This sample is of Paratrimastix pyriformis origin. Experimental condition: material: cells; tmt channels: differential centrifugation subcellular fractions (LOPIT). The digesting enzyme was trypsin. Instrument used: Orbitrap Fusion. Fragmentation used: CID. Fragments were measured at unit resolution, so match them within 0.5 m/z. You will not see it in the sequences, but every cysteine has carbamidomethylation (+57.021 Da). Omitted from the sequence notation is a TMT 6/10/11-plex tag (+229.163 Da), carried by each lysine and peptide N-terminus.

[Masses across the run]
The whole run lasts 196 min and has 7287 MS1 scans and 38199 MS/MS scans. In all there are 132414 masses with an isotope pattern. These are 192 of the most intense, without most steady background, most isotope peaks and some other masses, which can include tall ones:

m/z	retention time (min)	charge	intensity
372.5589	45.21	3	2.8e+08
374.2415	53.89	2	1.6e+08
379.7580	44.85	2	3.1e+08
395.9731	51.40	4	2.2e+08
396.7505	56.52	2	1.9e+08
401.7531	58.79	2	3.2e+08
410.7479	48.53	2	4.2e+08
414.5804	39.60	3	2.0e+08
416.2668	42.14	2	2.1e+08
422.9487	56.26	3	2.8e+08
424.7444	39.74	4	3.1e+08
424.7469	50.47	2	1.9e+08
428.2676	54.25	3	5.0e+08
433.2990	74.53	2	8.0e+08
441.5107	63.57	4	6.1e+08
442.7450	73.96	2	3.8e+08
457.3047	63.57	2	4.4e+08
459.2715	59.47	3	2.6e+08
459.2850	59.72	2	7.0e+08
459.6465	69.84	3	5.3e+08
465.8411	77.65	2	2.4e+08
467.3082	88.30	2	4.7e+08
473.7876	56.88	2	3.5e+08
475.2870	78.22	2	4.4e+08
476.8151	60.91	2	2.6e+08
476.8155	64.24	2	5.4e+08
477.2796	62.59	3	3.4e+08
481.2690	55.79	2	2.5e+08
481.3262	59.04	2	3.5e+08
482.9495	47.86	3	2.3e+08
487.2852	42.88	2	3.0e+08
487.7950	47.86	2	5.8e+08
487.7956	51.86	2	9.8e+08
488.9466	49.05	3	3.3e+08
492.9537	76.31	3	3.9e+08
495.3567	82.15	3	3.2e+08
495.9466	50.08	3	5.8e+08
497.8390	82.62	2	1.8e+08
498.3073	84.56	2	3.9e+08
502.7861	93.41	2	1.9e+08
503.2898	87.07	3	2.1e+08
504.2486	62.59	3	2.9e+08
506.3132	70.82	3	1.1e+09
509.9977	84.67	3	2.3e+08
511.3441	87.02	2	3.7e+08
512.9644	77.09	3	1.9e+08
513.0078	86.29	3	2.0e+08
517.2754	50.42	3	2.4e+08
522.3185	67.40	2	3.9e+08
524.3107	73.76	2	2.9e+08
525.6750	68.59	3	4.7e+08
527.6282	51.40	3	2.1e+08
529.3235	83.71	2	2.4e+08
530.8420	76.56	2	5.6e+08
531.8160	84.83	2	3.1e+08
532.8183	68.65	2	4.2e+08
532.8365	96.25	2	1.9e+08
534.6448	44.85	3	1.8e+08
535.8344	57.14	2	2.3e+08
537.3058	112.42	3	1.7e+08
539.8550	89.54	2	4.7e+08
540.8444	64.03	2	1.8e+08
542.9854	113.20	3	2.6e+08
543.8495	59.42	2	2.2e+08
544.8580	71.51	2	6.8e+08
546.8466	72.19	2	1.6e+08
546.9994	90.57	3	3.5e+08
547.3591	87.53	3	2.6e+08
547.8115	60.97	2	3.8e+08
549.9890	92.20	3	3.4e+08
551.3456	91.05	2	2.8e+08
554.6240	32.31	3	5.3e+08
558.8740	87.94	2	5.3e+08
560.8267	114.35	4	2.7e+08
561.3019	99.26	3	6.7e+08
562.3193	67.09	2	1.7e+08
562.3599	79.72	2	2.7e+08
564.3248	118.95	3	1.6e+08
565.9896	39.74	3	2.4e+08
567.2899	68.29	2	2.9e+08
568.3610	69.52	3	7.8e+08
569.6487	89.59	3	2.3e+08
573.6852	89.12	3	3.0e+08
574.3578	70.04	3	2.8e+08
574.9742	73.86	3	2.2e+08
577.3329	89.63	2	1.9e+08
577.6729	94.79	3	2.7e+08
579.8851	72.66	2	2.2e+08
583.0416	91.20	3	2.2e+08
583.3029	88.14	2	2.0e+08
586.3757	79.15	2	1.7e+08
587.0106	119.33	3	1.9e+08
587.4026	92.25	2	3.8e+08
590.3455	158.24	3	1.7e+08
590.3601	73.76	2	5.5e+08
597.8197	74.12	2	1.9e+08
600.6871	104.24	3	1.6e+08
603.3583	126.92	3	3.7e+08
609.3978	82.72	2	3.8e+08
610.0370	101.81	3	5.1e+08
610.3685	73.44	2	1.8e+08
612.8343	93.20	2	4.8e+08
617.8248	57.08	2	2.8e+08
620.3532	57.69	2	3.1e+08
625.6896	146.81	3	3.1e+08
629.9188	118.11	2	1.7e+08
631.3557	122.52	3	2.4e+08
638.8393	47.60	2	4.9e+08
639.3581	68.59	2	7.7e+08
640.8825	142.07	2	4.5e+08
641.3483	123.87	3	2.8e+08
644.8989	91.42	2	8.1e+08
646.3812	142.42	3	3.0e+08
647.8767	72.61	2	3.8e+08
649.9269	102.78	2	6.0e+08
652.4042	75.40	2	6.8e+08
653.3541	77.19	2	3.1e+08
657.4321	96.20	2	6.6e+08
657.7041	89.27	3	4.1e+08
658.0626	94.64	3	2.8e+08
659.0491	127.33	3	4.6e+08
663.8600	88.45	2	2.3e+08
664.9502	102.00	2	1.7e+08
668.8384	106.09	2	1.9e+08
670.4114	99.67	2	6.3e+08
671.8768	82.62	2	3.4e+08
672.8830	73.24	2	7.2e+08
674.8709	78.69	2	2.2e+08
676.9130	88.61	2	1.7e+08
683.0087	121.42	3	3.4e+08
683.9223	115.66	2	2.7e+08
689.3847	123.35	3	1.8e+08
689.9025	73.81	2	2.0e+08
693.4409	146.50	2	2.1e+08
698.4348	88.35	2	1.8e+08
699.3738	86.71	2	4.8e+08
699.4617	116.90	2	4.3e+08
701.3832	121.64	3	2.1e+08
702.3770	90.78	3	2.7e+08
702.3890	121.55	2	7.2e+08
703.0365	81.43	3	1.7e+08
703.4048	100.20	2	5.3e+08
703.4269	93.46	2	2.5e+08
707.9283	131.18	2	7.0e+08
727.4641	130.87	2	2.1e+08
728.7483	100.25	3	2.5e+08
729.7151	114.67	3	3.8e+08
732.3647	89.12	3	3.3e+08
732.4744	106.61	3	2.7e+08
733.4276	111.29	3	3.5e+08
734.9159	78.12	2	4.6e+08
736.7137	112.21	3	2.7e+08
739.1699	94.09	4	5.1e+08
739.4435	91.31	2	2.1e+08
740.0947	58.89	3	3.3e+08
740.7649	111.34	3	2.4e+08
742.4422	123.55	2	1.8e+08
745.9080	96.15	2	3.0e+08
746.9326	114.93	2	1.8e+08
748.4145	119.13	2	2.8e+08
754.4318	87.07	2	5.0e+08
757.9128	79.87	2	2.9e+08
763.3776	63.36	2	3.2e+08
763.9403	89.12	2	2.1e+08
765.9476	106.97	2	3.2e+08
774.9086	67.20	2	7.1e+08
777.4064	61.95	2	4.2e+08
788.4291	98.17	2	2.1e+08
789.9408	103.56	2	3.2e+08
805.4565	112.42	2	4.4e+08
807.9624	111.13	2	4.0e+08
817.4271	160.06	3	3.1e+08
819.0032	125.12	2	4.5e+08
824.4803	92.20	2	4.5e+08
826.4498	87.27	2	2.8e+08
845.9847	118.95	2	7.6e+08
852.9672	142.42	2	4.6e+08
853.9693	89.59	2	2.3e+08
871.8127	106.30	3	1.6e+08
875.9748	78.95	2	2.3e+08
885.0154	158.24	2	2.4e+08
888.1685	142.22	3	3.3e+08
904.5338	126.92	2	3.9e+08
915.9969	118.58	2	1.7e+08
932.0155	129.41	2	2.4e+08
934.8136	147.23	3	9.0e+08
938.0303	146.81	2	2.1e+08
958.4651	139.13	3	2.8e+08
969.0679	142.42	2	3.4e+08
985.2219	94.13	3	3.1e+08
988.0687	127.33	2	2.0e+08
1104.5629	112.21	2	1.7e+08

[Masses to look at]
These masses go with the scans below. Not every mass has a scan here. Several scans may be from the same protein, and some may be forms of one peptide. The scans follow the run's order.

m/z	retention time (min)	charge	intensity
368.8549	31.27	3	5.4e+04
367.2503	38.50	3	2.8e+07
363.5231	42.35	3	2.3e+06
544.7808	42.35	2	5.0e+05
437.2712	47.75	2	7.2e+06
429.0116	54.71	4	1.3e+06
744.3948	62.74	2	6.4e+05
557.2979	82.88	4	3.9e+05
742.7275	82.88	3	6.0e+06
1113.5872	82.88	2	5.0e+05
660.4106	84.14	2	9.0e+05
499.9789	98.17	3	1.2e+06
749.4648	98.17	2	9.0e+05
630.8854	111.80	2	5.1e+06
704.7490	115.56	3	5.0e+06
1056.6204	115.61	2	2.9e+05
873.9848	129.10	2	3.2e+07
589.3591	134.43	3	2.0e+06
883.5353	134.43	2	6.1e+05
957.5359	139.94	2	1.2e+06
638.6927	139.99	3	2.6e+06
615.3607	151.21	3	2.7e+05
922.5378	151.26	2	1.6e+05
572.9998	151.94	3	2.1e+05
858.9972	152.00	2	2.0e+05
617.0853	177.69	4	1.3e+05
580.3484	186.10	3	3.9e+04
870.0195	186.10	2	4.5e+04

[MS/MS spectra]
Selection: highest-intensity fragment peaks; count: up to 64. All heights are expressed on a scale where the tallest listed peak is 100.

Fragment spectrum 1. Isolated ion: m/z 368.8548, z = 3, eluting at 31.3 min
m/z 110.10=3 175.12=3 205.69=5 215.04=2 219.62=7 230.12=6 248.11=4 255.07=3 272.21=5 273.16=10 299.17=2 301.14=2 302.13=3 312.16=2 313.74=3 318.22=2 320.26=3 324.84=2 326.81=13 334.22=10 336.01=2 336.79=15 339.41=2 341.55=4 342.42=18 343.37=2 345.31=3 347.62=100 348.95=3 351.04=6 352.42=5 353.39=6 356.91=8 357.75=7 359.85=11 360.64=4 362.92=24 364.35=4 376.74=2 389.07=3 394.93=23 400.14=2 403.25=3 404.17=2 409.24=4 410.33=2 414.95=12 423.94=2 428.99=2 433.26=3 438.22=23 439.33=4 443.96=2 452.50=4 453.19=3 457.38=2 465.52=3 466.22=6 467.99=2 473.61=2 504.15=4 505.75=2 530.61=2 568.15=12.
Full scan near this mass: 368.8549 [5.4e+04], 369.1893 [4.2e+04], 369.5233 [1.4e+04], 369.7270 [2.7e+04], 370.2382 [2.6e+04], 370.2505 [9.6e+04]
Peptide candidates:
  AHVDM(ox)MR, medium
  AHVDMM(ox)R, very low
Positional isomers that this scan does not fully resolve.
Fragment annotation, assuming the first: 110.10 imm. H, 175.12 y1, 273.16 a1, 301.14 b1, 326.81 b4++, 334.22 y5++, 362.92 parent-H2O+++, 438.22 b2, 439.33 b2 isotope, 453.19 y3, 568.15 y4

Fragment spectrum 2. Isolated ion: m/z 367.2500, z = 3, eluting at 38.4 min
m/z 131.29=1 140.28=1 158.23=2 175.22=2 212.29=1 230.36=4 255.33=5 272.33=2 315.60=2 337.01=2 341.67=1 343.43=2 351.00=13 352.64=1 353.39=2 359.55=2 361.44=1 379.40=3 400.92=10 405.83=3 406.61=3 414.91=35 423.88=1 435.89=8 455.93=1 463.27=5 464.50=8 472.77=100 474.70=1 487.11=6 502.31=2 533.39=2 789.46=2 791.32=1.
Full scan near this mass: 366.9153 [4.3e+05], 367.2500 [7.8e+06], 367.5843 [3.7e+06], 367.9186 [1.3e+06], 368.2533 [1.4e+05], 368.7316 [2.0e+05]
Peptide candidates: unidentified

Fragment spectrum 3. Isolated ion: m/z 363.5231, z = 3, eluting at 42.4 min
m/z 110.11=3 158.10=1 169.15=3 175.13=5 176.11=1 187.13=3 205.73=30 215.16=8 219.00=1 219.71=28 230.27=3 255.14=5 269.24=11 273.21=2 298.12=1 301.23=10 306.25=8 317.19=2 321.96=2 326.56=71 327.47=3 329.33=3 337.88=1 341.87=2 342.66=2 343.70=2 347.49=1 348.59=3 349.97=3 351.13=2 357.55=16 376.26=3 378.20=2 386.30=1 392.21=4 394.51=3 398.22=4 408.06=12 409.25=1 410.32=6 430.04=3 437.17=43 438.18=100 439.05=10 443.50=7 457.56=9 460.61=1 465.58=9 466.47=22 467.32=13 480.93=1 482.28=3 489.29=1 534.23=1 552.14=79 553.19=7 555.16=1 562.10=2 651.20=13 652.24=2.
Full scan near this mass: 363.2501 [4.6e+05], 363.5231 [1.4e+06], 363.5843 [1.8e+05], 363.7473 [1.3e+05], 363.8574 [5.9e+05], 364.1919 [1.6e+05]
Peptide candidates:
  AHVDMMR, high
Fragment annotation: 110.11 imm. H, 175.13 y1, 219.71 b2++, 269.24 b3++, 273.21 a1, 301.23 b1, 306.25 y2, 326.56 y5++ or b4++, 357.55 parent-H2O+++, 392.21 b5++, 410.32 a2, 437.17 y3, 438.18 b2, 439.05 b2 isotope, 457.56 b6++, 552.14 y4, 553.19 y4 isotope, 651.20 y5

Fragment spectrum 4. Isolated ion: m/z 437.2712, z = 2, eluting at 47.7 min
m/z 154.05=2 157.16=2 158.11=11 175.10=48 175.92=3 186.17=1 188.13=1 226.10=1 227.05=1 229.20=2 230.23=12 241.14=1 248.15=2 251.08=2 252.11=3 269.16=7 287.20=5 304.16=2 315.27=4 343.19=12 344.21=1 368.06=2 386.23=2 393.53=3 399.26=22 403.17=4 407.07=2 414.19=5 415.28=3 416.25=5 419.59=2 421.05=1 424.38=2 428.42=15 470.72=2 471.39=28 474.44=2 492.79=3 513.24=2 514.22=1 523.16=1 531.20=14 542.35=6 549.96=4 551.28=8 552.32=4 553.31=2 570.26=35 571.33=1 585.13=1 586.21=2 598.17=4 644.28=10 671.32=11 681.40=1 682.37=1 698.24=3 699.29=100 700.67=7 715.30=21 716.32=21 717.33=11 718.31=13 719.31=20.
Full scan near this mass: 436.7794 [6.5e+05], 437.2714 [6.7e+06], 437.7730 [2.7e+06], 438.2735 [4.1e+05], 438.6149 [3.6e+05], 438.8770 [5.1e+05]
Peptide candidates: no reliable match

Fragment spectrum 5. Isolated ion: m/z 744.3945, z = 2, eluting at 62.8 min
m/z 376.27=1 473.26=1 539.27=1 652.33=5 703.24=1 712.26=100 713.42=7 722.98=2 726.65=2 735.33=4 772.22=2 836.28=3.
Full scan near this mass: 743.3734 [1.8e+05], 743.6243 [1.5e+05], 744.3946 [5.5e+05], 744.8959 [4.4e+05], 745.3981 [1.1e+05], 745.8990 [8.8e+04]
Peptide candidates:
  GGEM(ox)TDIYK, fairly high
Fragment annotation: 376.27 y1, 473.26 b3, 539.27 y2, 652.33 y3, 703.24 b5-H2O, 735.33 parent-H2O++, 836.28 b6

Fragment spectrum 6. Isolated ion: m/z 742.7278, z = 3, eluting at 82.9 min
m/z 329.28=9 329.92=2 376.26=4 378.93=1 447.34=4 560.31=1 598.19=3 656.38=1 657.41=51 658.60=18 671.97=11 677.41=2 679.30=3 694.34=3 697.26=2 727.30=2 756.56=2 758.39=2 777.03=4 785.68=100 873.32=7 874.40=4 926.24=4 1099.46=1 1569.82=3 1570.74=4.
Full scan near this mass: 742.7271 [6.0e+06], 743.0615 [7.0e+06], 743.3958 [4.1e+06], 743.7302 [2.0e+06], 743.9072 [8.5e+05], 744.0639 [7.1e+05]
Peptide candidates:
  QAEEADPENEQVPLAK, high
Fragment annotation: 329.28 y4++, 376.26 y1, 447.34 y2, 560.31 y3, 598.19 b9-H2O++, 657.41 y4, 658.60 y4 isotope, 671.97 b10++, 756.56 y5, 758.39 b5, 785.68 b12++, 873.32 b6, 874.40 b6 isotope, 1099.46 b8, 1569.82 b12, 1570.74 b12 isotope

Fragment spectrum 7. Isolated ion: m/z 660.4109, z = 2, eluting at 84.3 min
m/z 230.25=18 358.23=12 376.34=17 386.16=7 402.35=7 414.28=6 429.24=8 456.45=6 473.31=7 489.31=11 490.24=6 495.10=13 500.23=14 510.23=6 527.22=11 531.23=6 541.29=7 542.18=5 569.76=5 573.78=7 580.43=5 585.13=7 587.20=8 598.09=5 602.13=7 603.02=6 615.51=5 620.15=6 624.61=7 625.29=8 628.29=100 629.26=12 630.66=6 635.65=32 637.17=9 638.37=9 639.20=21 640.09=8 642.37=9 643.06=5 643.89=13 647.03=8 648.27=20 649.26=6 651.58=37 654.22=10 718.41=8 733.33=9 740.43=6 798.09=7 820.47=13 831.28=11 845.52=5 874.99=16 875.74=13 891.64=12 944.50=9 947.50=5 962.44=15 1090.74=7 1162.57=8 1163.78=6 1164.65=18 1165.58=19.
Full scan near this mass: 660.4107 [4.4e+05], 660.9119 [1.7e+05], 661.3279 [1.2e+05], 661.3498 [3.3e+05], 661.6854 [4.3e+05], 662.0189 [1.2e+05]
Peptide candidates:
  QAASMILK, high
Fragment annotation: 358.23 b1, 376.34 y1, 429.24 b2, 489.31 y2, 500.23 b3, 587.20 b4, 651.58 parent-H2O++, 718.41 b5, 733.33 y4, 820.47 y5, 831.28 b6, 891.64 y6, 944.50 b7, 962.44 y7

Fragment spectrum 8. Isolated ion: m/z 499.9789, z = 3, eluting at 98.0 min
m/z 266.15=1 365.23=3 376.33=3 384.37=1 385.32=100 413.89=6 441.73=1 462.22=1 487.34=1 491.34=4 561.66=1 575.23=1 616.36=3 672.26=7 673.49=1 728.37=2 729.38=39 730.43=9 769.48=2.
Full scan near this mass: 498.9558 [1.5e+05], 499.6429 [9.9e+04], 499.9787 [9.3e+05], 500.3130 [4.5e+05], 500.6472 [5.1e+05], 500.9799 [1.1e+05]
Peptide candidates:
  IMAALPPAQK, high
Fragment annotation: 365.23 b5++, 376.33 y1, 385.32 y5++, 413.89 b6++, 616.36 b4, 672.26 y4, 729.38 b5, 730.43 b5 isotope, 769.48 y5

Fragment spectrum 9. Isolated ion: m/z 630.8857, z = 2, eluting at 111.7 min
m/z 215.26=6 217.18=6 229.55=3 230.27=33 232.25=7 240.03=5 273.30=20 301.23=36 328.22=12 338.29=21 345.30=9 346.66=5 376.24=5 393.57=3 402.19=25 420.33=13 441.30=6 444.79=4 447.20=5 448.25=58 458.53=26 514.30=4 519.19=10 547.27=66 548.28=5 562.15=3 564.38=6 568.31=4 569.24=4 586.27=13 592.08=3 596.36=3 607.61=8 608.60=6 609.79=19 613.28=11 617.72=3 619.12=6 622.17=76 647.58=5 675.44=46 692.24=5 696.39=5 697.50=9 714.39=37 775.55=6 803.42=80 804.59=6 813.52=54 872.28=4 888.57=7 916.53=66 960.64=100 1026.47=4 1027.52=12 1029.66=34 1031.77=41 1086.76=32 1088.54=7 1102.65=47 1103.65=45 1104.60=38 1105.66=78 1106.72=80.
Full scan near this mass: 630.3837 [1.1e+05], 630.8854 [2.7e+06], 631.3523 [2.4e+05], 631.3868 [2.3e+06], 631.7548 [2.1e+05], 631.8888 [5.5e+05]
Peptide candidates:
  AFVQQLLGR, high
Fragment annotation: 215.26 y2-NH3, 232.25 y2, 273.30 a1, 301.23 b1, 328.22 y3-NH3, 345.30 y3, 420.33 a2, 441.30 y4-NH3, 448.25 b2, 458.53 y4, 519.19 a3, 547.27 b3, 548.28 b3 isotope, 586.27 y5, 622.17 parent-H2O++, 675.44 b4, 696.39 y6-H2O, 697.50 y6-NH3, 714.39 y6, 775.55 a5, 803.42 b5, 804.59 b5 isotope, 813.52 y7, 888.57 a6, 916.53 b6, 960.64 y8, 1029.66 b7, 1086.76 b8

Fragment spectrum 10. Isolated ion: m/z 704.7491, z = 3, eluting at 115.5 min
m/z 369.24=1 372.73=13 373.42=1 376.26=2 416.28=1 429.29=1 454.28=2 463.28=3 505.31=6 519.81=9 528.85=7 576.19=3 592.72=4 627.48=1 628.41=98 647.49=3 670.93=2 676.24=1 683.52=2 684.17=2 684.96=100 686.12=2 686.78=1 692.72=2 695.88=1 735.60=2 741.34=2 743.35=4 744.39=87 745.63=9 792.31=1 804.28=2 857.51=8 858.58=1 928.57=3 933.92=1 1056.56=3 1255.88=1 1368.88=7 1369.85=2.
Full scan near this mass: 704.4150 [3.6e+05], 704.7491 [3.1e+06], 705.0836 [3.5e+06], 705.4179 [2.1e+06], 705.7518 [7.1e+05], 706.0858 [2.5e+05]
Peptide candidates:
  TPEALTTLQAIPAAEK, high
Fragment annotation: 372.73 y5++, 376.26 y1, 505.31 y2, 519.81 b8-H2O++ or y8-H2O++, 592.72 b9++, 628.41 b10++ or b4, 647.49 y4, 684.96 b11++, 741.34 b5, 743.35 y12++, 744.39 y5, 857.51 y6, 858.58 y6 isotope, 928.57 y7, 1368.88 b11, 1369.85 b11 isotope

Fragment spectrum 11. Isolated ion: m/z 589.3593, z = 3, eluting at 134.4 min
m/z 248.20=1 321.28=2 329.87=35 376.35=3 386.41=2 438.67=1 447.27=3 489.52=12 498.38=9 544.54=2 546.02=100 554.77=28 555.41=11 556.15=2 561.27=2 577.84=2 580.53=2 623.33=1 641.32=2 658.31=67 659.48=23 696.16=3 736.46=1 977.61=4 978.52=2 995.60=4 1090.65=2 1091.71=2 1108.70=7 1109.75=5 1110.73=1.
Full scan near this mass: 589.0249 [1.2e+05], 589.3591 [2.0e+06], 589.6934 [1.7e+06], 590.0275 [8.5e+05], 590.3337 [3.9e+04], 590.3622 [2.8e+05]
Peptide candidates:
  FVFLSATIPNAK, high
Fragment annotation: 329.87 y4++, 376.35 y1, 386.41 y5++, 447.27 y2, 489.52 b7-H2O++, 498.38 b7++, 546.02 b8-H2O++, 554.77 b8++, 561.27 y3, 658.31 y4, 659.48 y4 isotope, 736.46 b4, 977.61 b7-H2O, 978.52 b7-H2O isotope, 995.60 b7, 1108.70 b8, 1109.75 b8 isotope

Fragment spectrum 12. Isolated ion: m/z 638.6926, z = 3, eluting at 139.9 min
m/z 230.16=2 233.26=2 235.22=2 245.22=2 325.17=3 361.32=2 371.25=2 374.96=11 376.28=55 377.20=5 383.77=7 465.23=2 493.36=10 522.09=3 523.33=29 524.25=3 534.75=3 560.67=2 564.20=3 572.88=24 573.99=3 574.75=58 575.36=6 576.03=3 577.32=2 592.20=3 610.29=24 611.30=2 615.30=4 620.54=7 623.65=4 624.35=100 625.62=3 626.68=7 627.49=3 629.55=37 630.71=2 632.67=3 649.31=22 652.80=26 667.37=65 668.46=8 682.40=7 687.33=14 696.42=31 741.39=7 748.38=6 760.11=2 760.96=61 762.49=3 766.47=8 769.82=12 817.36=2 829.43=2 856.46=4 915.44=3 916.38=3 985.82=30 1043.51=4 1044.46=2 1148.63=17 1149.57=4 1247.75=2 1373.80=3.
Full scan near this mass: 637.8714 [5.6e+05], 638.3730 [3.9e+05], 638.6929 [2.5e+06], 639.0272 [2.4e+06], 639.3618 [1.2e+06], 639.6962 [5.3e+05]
Peptide candidates:
  IAIDVDEYVGSFK, high
Fragment annotation: 376.28 y1, 377.20 y1 isotope, 383.77 y5++, 465.23 y6++, 493.36 b7++, 523.33 y2, 524.25 y2 isotope, 574.75 b8++, 610.29 y3, 611.30 y3 isotope, 615.30 b9-H2O++, 624.35 b9++, 649.31 y4-H2O, 652.80 b10++, 667.37 y4, 668.46 y4 isotope, 687.33 b11-H2O++, 696.42 b11++, 741.39 b5, 748.38 y5-H2O, 760.96 b12-H2O++, 766.47 y5, 769.82 b12++, 856.46 b6, 1148.63 b8, 1149.57 b8 isotope, 1247.75 b9, 1373.80 b11-H2O

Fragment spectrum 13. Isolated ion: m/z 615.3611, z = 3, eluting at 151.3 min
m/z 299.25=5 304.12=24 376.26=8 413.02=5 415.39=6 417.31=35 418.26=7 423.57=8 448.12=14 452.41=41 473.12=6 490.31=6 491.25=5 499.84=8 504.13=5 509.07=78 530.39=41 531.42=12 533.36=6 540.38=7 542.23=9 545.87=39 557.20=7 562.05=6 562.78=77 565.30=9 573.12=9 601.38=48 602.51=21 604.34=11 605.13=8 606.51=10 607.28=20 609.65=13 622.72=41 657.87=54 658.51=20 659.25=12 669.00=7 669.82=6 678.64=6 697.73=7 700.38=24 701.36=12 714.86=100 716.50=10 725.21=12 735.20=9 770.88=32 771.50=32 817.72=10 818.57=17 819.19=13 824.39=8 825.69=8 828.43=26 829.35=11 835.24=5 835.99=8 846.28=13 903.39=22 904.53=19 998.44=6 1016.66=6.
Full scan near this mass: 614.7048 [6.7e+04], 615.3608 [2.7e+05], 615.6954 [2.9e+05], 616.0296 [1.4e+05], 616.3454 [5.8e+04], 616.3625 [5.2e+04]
Peptide candidates:
  FAPGLMGIQVAILER, high
Fragment annotation: 304.12 y2, 417.31 y3, 418.26 y3 isotope, 448.12 b2, 452.41 b7++, 499.84 y9++ or b8-H2O++, 509.07 b8++, 530.39 y4, 531.42 y4 isotope, 565.30 y10++, 573.12 b9++, 601.38 y5, 602.51 y5 isotope, 609.65 parent-H2O+++, 622.72 b10++, 657.87 b11++, 700.38 y6, 701.36 y6 isotope, 714.86 b12++, 770.88 b13++, 828.43 y7 or b6-H2O, 846.28 b6, 903.39 b7, 1016.66 b8

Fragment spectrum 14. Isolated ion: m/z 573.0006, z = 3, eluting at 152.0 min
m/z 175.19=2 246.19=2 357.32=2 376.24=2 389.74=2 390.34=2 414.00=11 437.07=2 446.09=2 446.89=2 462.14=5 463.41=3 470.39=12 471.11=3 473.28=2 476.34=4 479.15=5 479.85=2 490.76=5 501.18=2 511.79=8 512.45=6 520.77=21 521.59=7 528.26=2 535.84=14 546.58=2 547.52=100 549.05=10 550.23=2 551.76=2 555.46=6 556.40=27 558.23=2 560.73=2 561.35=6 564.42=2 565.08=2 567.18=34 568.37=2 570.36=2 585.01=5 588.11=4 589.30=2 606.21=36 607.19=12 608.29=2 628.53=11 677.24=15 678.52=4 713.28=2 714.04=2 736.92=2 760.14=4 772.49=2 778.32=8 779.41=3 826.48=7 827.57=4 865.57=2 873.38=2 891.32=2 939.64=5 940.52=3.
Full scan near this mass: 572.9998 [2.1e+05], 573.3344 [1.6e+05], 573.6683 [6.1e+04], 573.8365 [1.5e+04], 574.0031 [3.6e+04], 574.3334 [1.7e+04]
Peptide candidates:
  LALWLLTAGSDTAR, high
Fragment annotation: 175.19 y1, 389.74 y8++, 414.00 b5++, 446.09 y9++, 462.14 y4, 470.39 b6++, 511.79 b7-H2O++, 520.77 b7++, 547.52 b8-H2O++, 549.05 y5, 550.23 y5 isotope, 556.40 b8++, 567.18 parent-H2O+++, 606.21 y6, 607.19 y6 isotope, 628.53 b10++, 677.24 y7, 778.32 y8, 779.41 y8 isotope, 826.48 b5, 827.57 b5 isotope, 891.32 y9, 939.64 b6, 940.52 b6 isotope

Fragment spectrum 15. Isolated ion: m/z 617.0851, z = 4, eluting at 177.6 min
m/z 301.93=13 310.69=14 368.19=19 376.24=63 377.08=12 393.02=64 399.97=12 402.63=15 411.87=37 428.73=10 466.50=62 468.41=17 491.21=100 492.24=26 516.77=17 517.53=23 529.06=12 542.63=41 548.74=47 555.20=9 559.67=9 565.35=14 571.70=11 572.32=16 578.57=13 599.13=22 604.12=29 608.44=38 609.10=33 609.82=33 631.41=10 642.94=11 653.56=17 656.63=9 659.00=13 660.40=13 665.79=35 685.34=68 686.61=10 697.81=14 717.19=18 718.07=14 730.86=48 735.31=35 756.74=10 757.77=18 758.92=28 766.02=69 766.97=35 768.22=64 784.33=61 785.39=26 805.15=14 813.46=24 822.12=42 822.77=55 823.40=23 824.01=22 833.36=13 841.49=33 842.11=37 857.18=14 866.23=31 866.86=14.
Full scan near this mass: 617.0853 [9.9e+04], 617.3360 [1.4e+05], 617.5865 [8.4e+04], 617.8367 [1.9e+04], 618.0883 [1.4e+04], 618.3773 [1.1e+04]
Peptide candidates:
  GLVDAVFTNAIEALSDEDK, high
Fragment annotation: 376.24 y1, 377.08 y1 isotope, 491.21 y2, 492.24 y2 isotope, 609.82 b10++, 660.40 y10++, 665.79 b11++, 685.34 b5, 730.86 b12++, 735.31 y4, 766.02 b13++, 768.22 y12++, 784.33 b6, 785.39 b6 isotope, 822.77 b14++, 841.49 y13++, 866.23 b15++

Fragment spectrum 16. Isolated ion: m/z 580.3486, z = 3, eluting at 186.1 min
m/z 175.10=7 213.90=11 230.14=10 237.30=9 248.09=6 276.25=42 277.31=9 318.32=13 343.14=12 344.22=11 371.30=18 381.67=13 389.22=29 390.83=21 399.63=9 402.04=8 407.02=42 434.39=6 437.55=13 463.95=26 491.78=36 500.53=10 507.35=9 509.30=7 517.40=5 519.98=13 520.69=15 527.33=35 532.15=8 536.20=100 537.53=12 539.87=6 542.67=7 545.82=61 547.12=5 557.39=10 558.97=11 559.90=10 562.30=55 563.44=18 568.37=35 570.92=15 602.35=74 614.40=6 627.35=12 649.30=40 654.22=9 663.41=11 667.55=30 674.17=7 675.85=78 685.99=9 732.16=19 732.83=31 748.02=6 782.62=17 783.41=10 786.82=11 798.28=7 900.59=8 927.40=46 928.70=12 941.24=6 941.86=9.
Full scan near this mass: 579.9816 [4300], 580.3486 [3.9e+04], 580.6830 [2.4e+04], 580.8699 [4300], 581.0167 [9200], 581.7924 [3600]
Peptide candidates:
  LIQTLEYLFLTR, high
Fragment annotation: 175.10 y1, 276.25 y2, 343.14 b1, 389.22 y3, 407.02 y6++, 536.20 y4, 545.82 b7++, 602.35 b8++, 649.30 y5, 675.85 b9++, 732.83 b10++, 798.28 b5, 927.40 b6, 941.24 y7

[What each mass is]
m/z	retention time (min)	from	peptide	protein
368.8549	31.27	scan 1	AHVDM(ox)MR (site uncertain)	Ubiquitin-like domain-containing protein (A0ABQ8U7K2)
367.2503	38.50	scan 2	unassigned	-
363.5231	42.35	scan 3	AHVDMMR	Ubiquitin-like domain-containing protein (A0ABQ8U7K2)
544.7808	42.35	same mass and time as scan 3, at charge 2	AHVDMMR	Ubiquitin-like domain-containing protein (A0ABQ8U7K2)
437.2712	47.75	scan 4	unassigned	-
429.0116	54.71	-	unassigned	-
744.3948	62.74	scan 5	GGEM(ox)TDIYK	ATP-dependent RNA helicase DOB1 (A0ABQ8UMG4)
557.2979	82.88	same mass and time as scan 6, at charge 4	QAEEADPENEQVPLAK	Signal recognition particle subunit SRP72 (A0ABQ8UQB0)
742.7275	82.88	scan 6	QAEEADPENEQVPLAK	Signal recognition particle subunit SRP72 (A0ABQ8UQB0)
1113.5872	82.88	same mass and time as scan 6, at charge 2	QAEEADPENEQVPLAK	Signal recognition particle subunit SRP72 (A0ABQ8UQB0)
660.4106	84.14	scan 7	QAASMILK	ATP-dependent RNA helicase DOB1 (A0ABQ8UMG4)
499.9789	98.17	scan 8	IMAALPPAQK	Signal recognition particle subunit SRP72 (A0ABQ8UQB0)
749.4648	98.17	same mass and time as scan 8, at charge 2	IMAALPPAQK	Signal recognition particle subunit SRP72 (A0ABQ8UQB0)
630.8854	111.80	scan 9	AFVQQLLGR	Signal recognition particle subunit SRP72 (A0ABQ8UQB0)
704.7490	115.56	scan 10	TPEALTTLQAIPAAEK	Signal recognition particle subunit SRP72 (A0ABQ8UQB0)
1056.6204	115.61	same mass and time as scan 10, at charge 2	TPEALTTLQAIPAAEK	Signal recognition particle subunit SRP72 (A0ABQ8UQB0)
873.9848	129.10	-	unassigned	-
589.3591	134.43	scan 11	FVFLSATIPNAK	ATP-dependent RNA helicase DOB1 (A0ABQ8UMG4)
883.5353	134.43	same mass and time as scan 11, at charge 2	FVFLSATIPNAK	ATP-dependent RNA helicase DOB1 (A0ABQ8UMG4)
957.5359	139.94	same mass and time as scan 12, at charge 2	IAIDVDEYVGSFK	ATP-dependent RNA helicase DOB1 (A0ABQ8UMG4)
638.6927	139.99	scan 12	IAIDVDEYVGSFK	ATP-dependent RNA helicase DOB1 (A0ABQ8UMG4)
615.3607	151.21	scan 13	FAPGLMGIQVAILER	Signal recognition particle subunit SRP72 (A0ABQ8UQB0)
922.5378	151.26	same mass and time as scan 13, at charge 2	FAPGLMGIQVAILER	Signal recognition particle subunit SRP72 (A0ABQ8UQB0)
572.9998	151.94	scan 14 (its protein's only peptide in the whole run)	LALWLLTAGSDTAR	Uncharacterized protein (A0ABQ8UEW4) (rests on one peptide)
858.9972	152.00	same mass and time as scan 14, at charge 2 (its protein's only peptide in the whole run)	LALWLLTAGSDTAR	Uncharacterized protein (A0ABQ8UEW4) (rests on one peptide)
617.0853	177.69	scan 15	GLVDAVFTNAIEALSDEDK	ATP-dependent RNA helicase DOB1 (A0ABQ8UMG4)
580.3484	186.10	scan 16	LIQTLEYLFLTR	Ubiquitin-like domain-containing protein (A0ABQ8U7K2)
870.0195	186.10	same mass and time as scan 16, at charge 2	LIQTLEYLFLTR	Ubiquitin-like domain-containing protein (A0ABQ8U7K2)

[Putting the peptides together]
- Scans 1, 3 and 16: 2 peptides of Ubiquitin-like domain-containing protein (PAPYR_9788, A0ABQ8U7K2). These scans cover residues 68-79 and 500-506 of its 823 residues.
- Scans 5, 7, 11, 12 and 15: 5 peptides of ATP-dependent RNA helicase DOB1 (PAPYR_3393, A0ABQ8UMG4). These scans cover residues 269-280, 362-370, 412-430, 958-965 and 1084-1096 of its 1175 residues.
- Scans 6, 8, 9, 10 and 13: 5 peptides of Signal recognition particle subunit SRP72 (PAPYR_2409, A0ABQ8UQB0). These scans cover residues 88-103, 224-232, 321-336 and 395-419 of its 685 residues.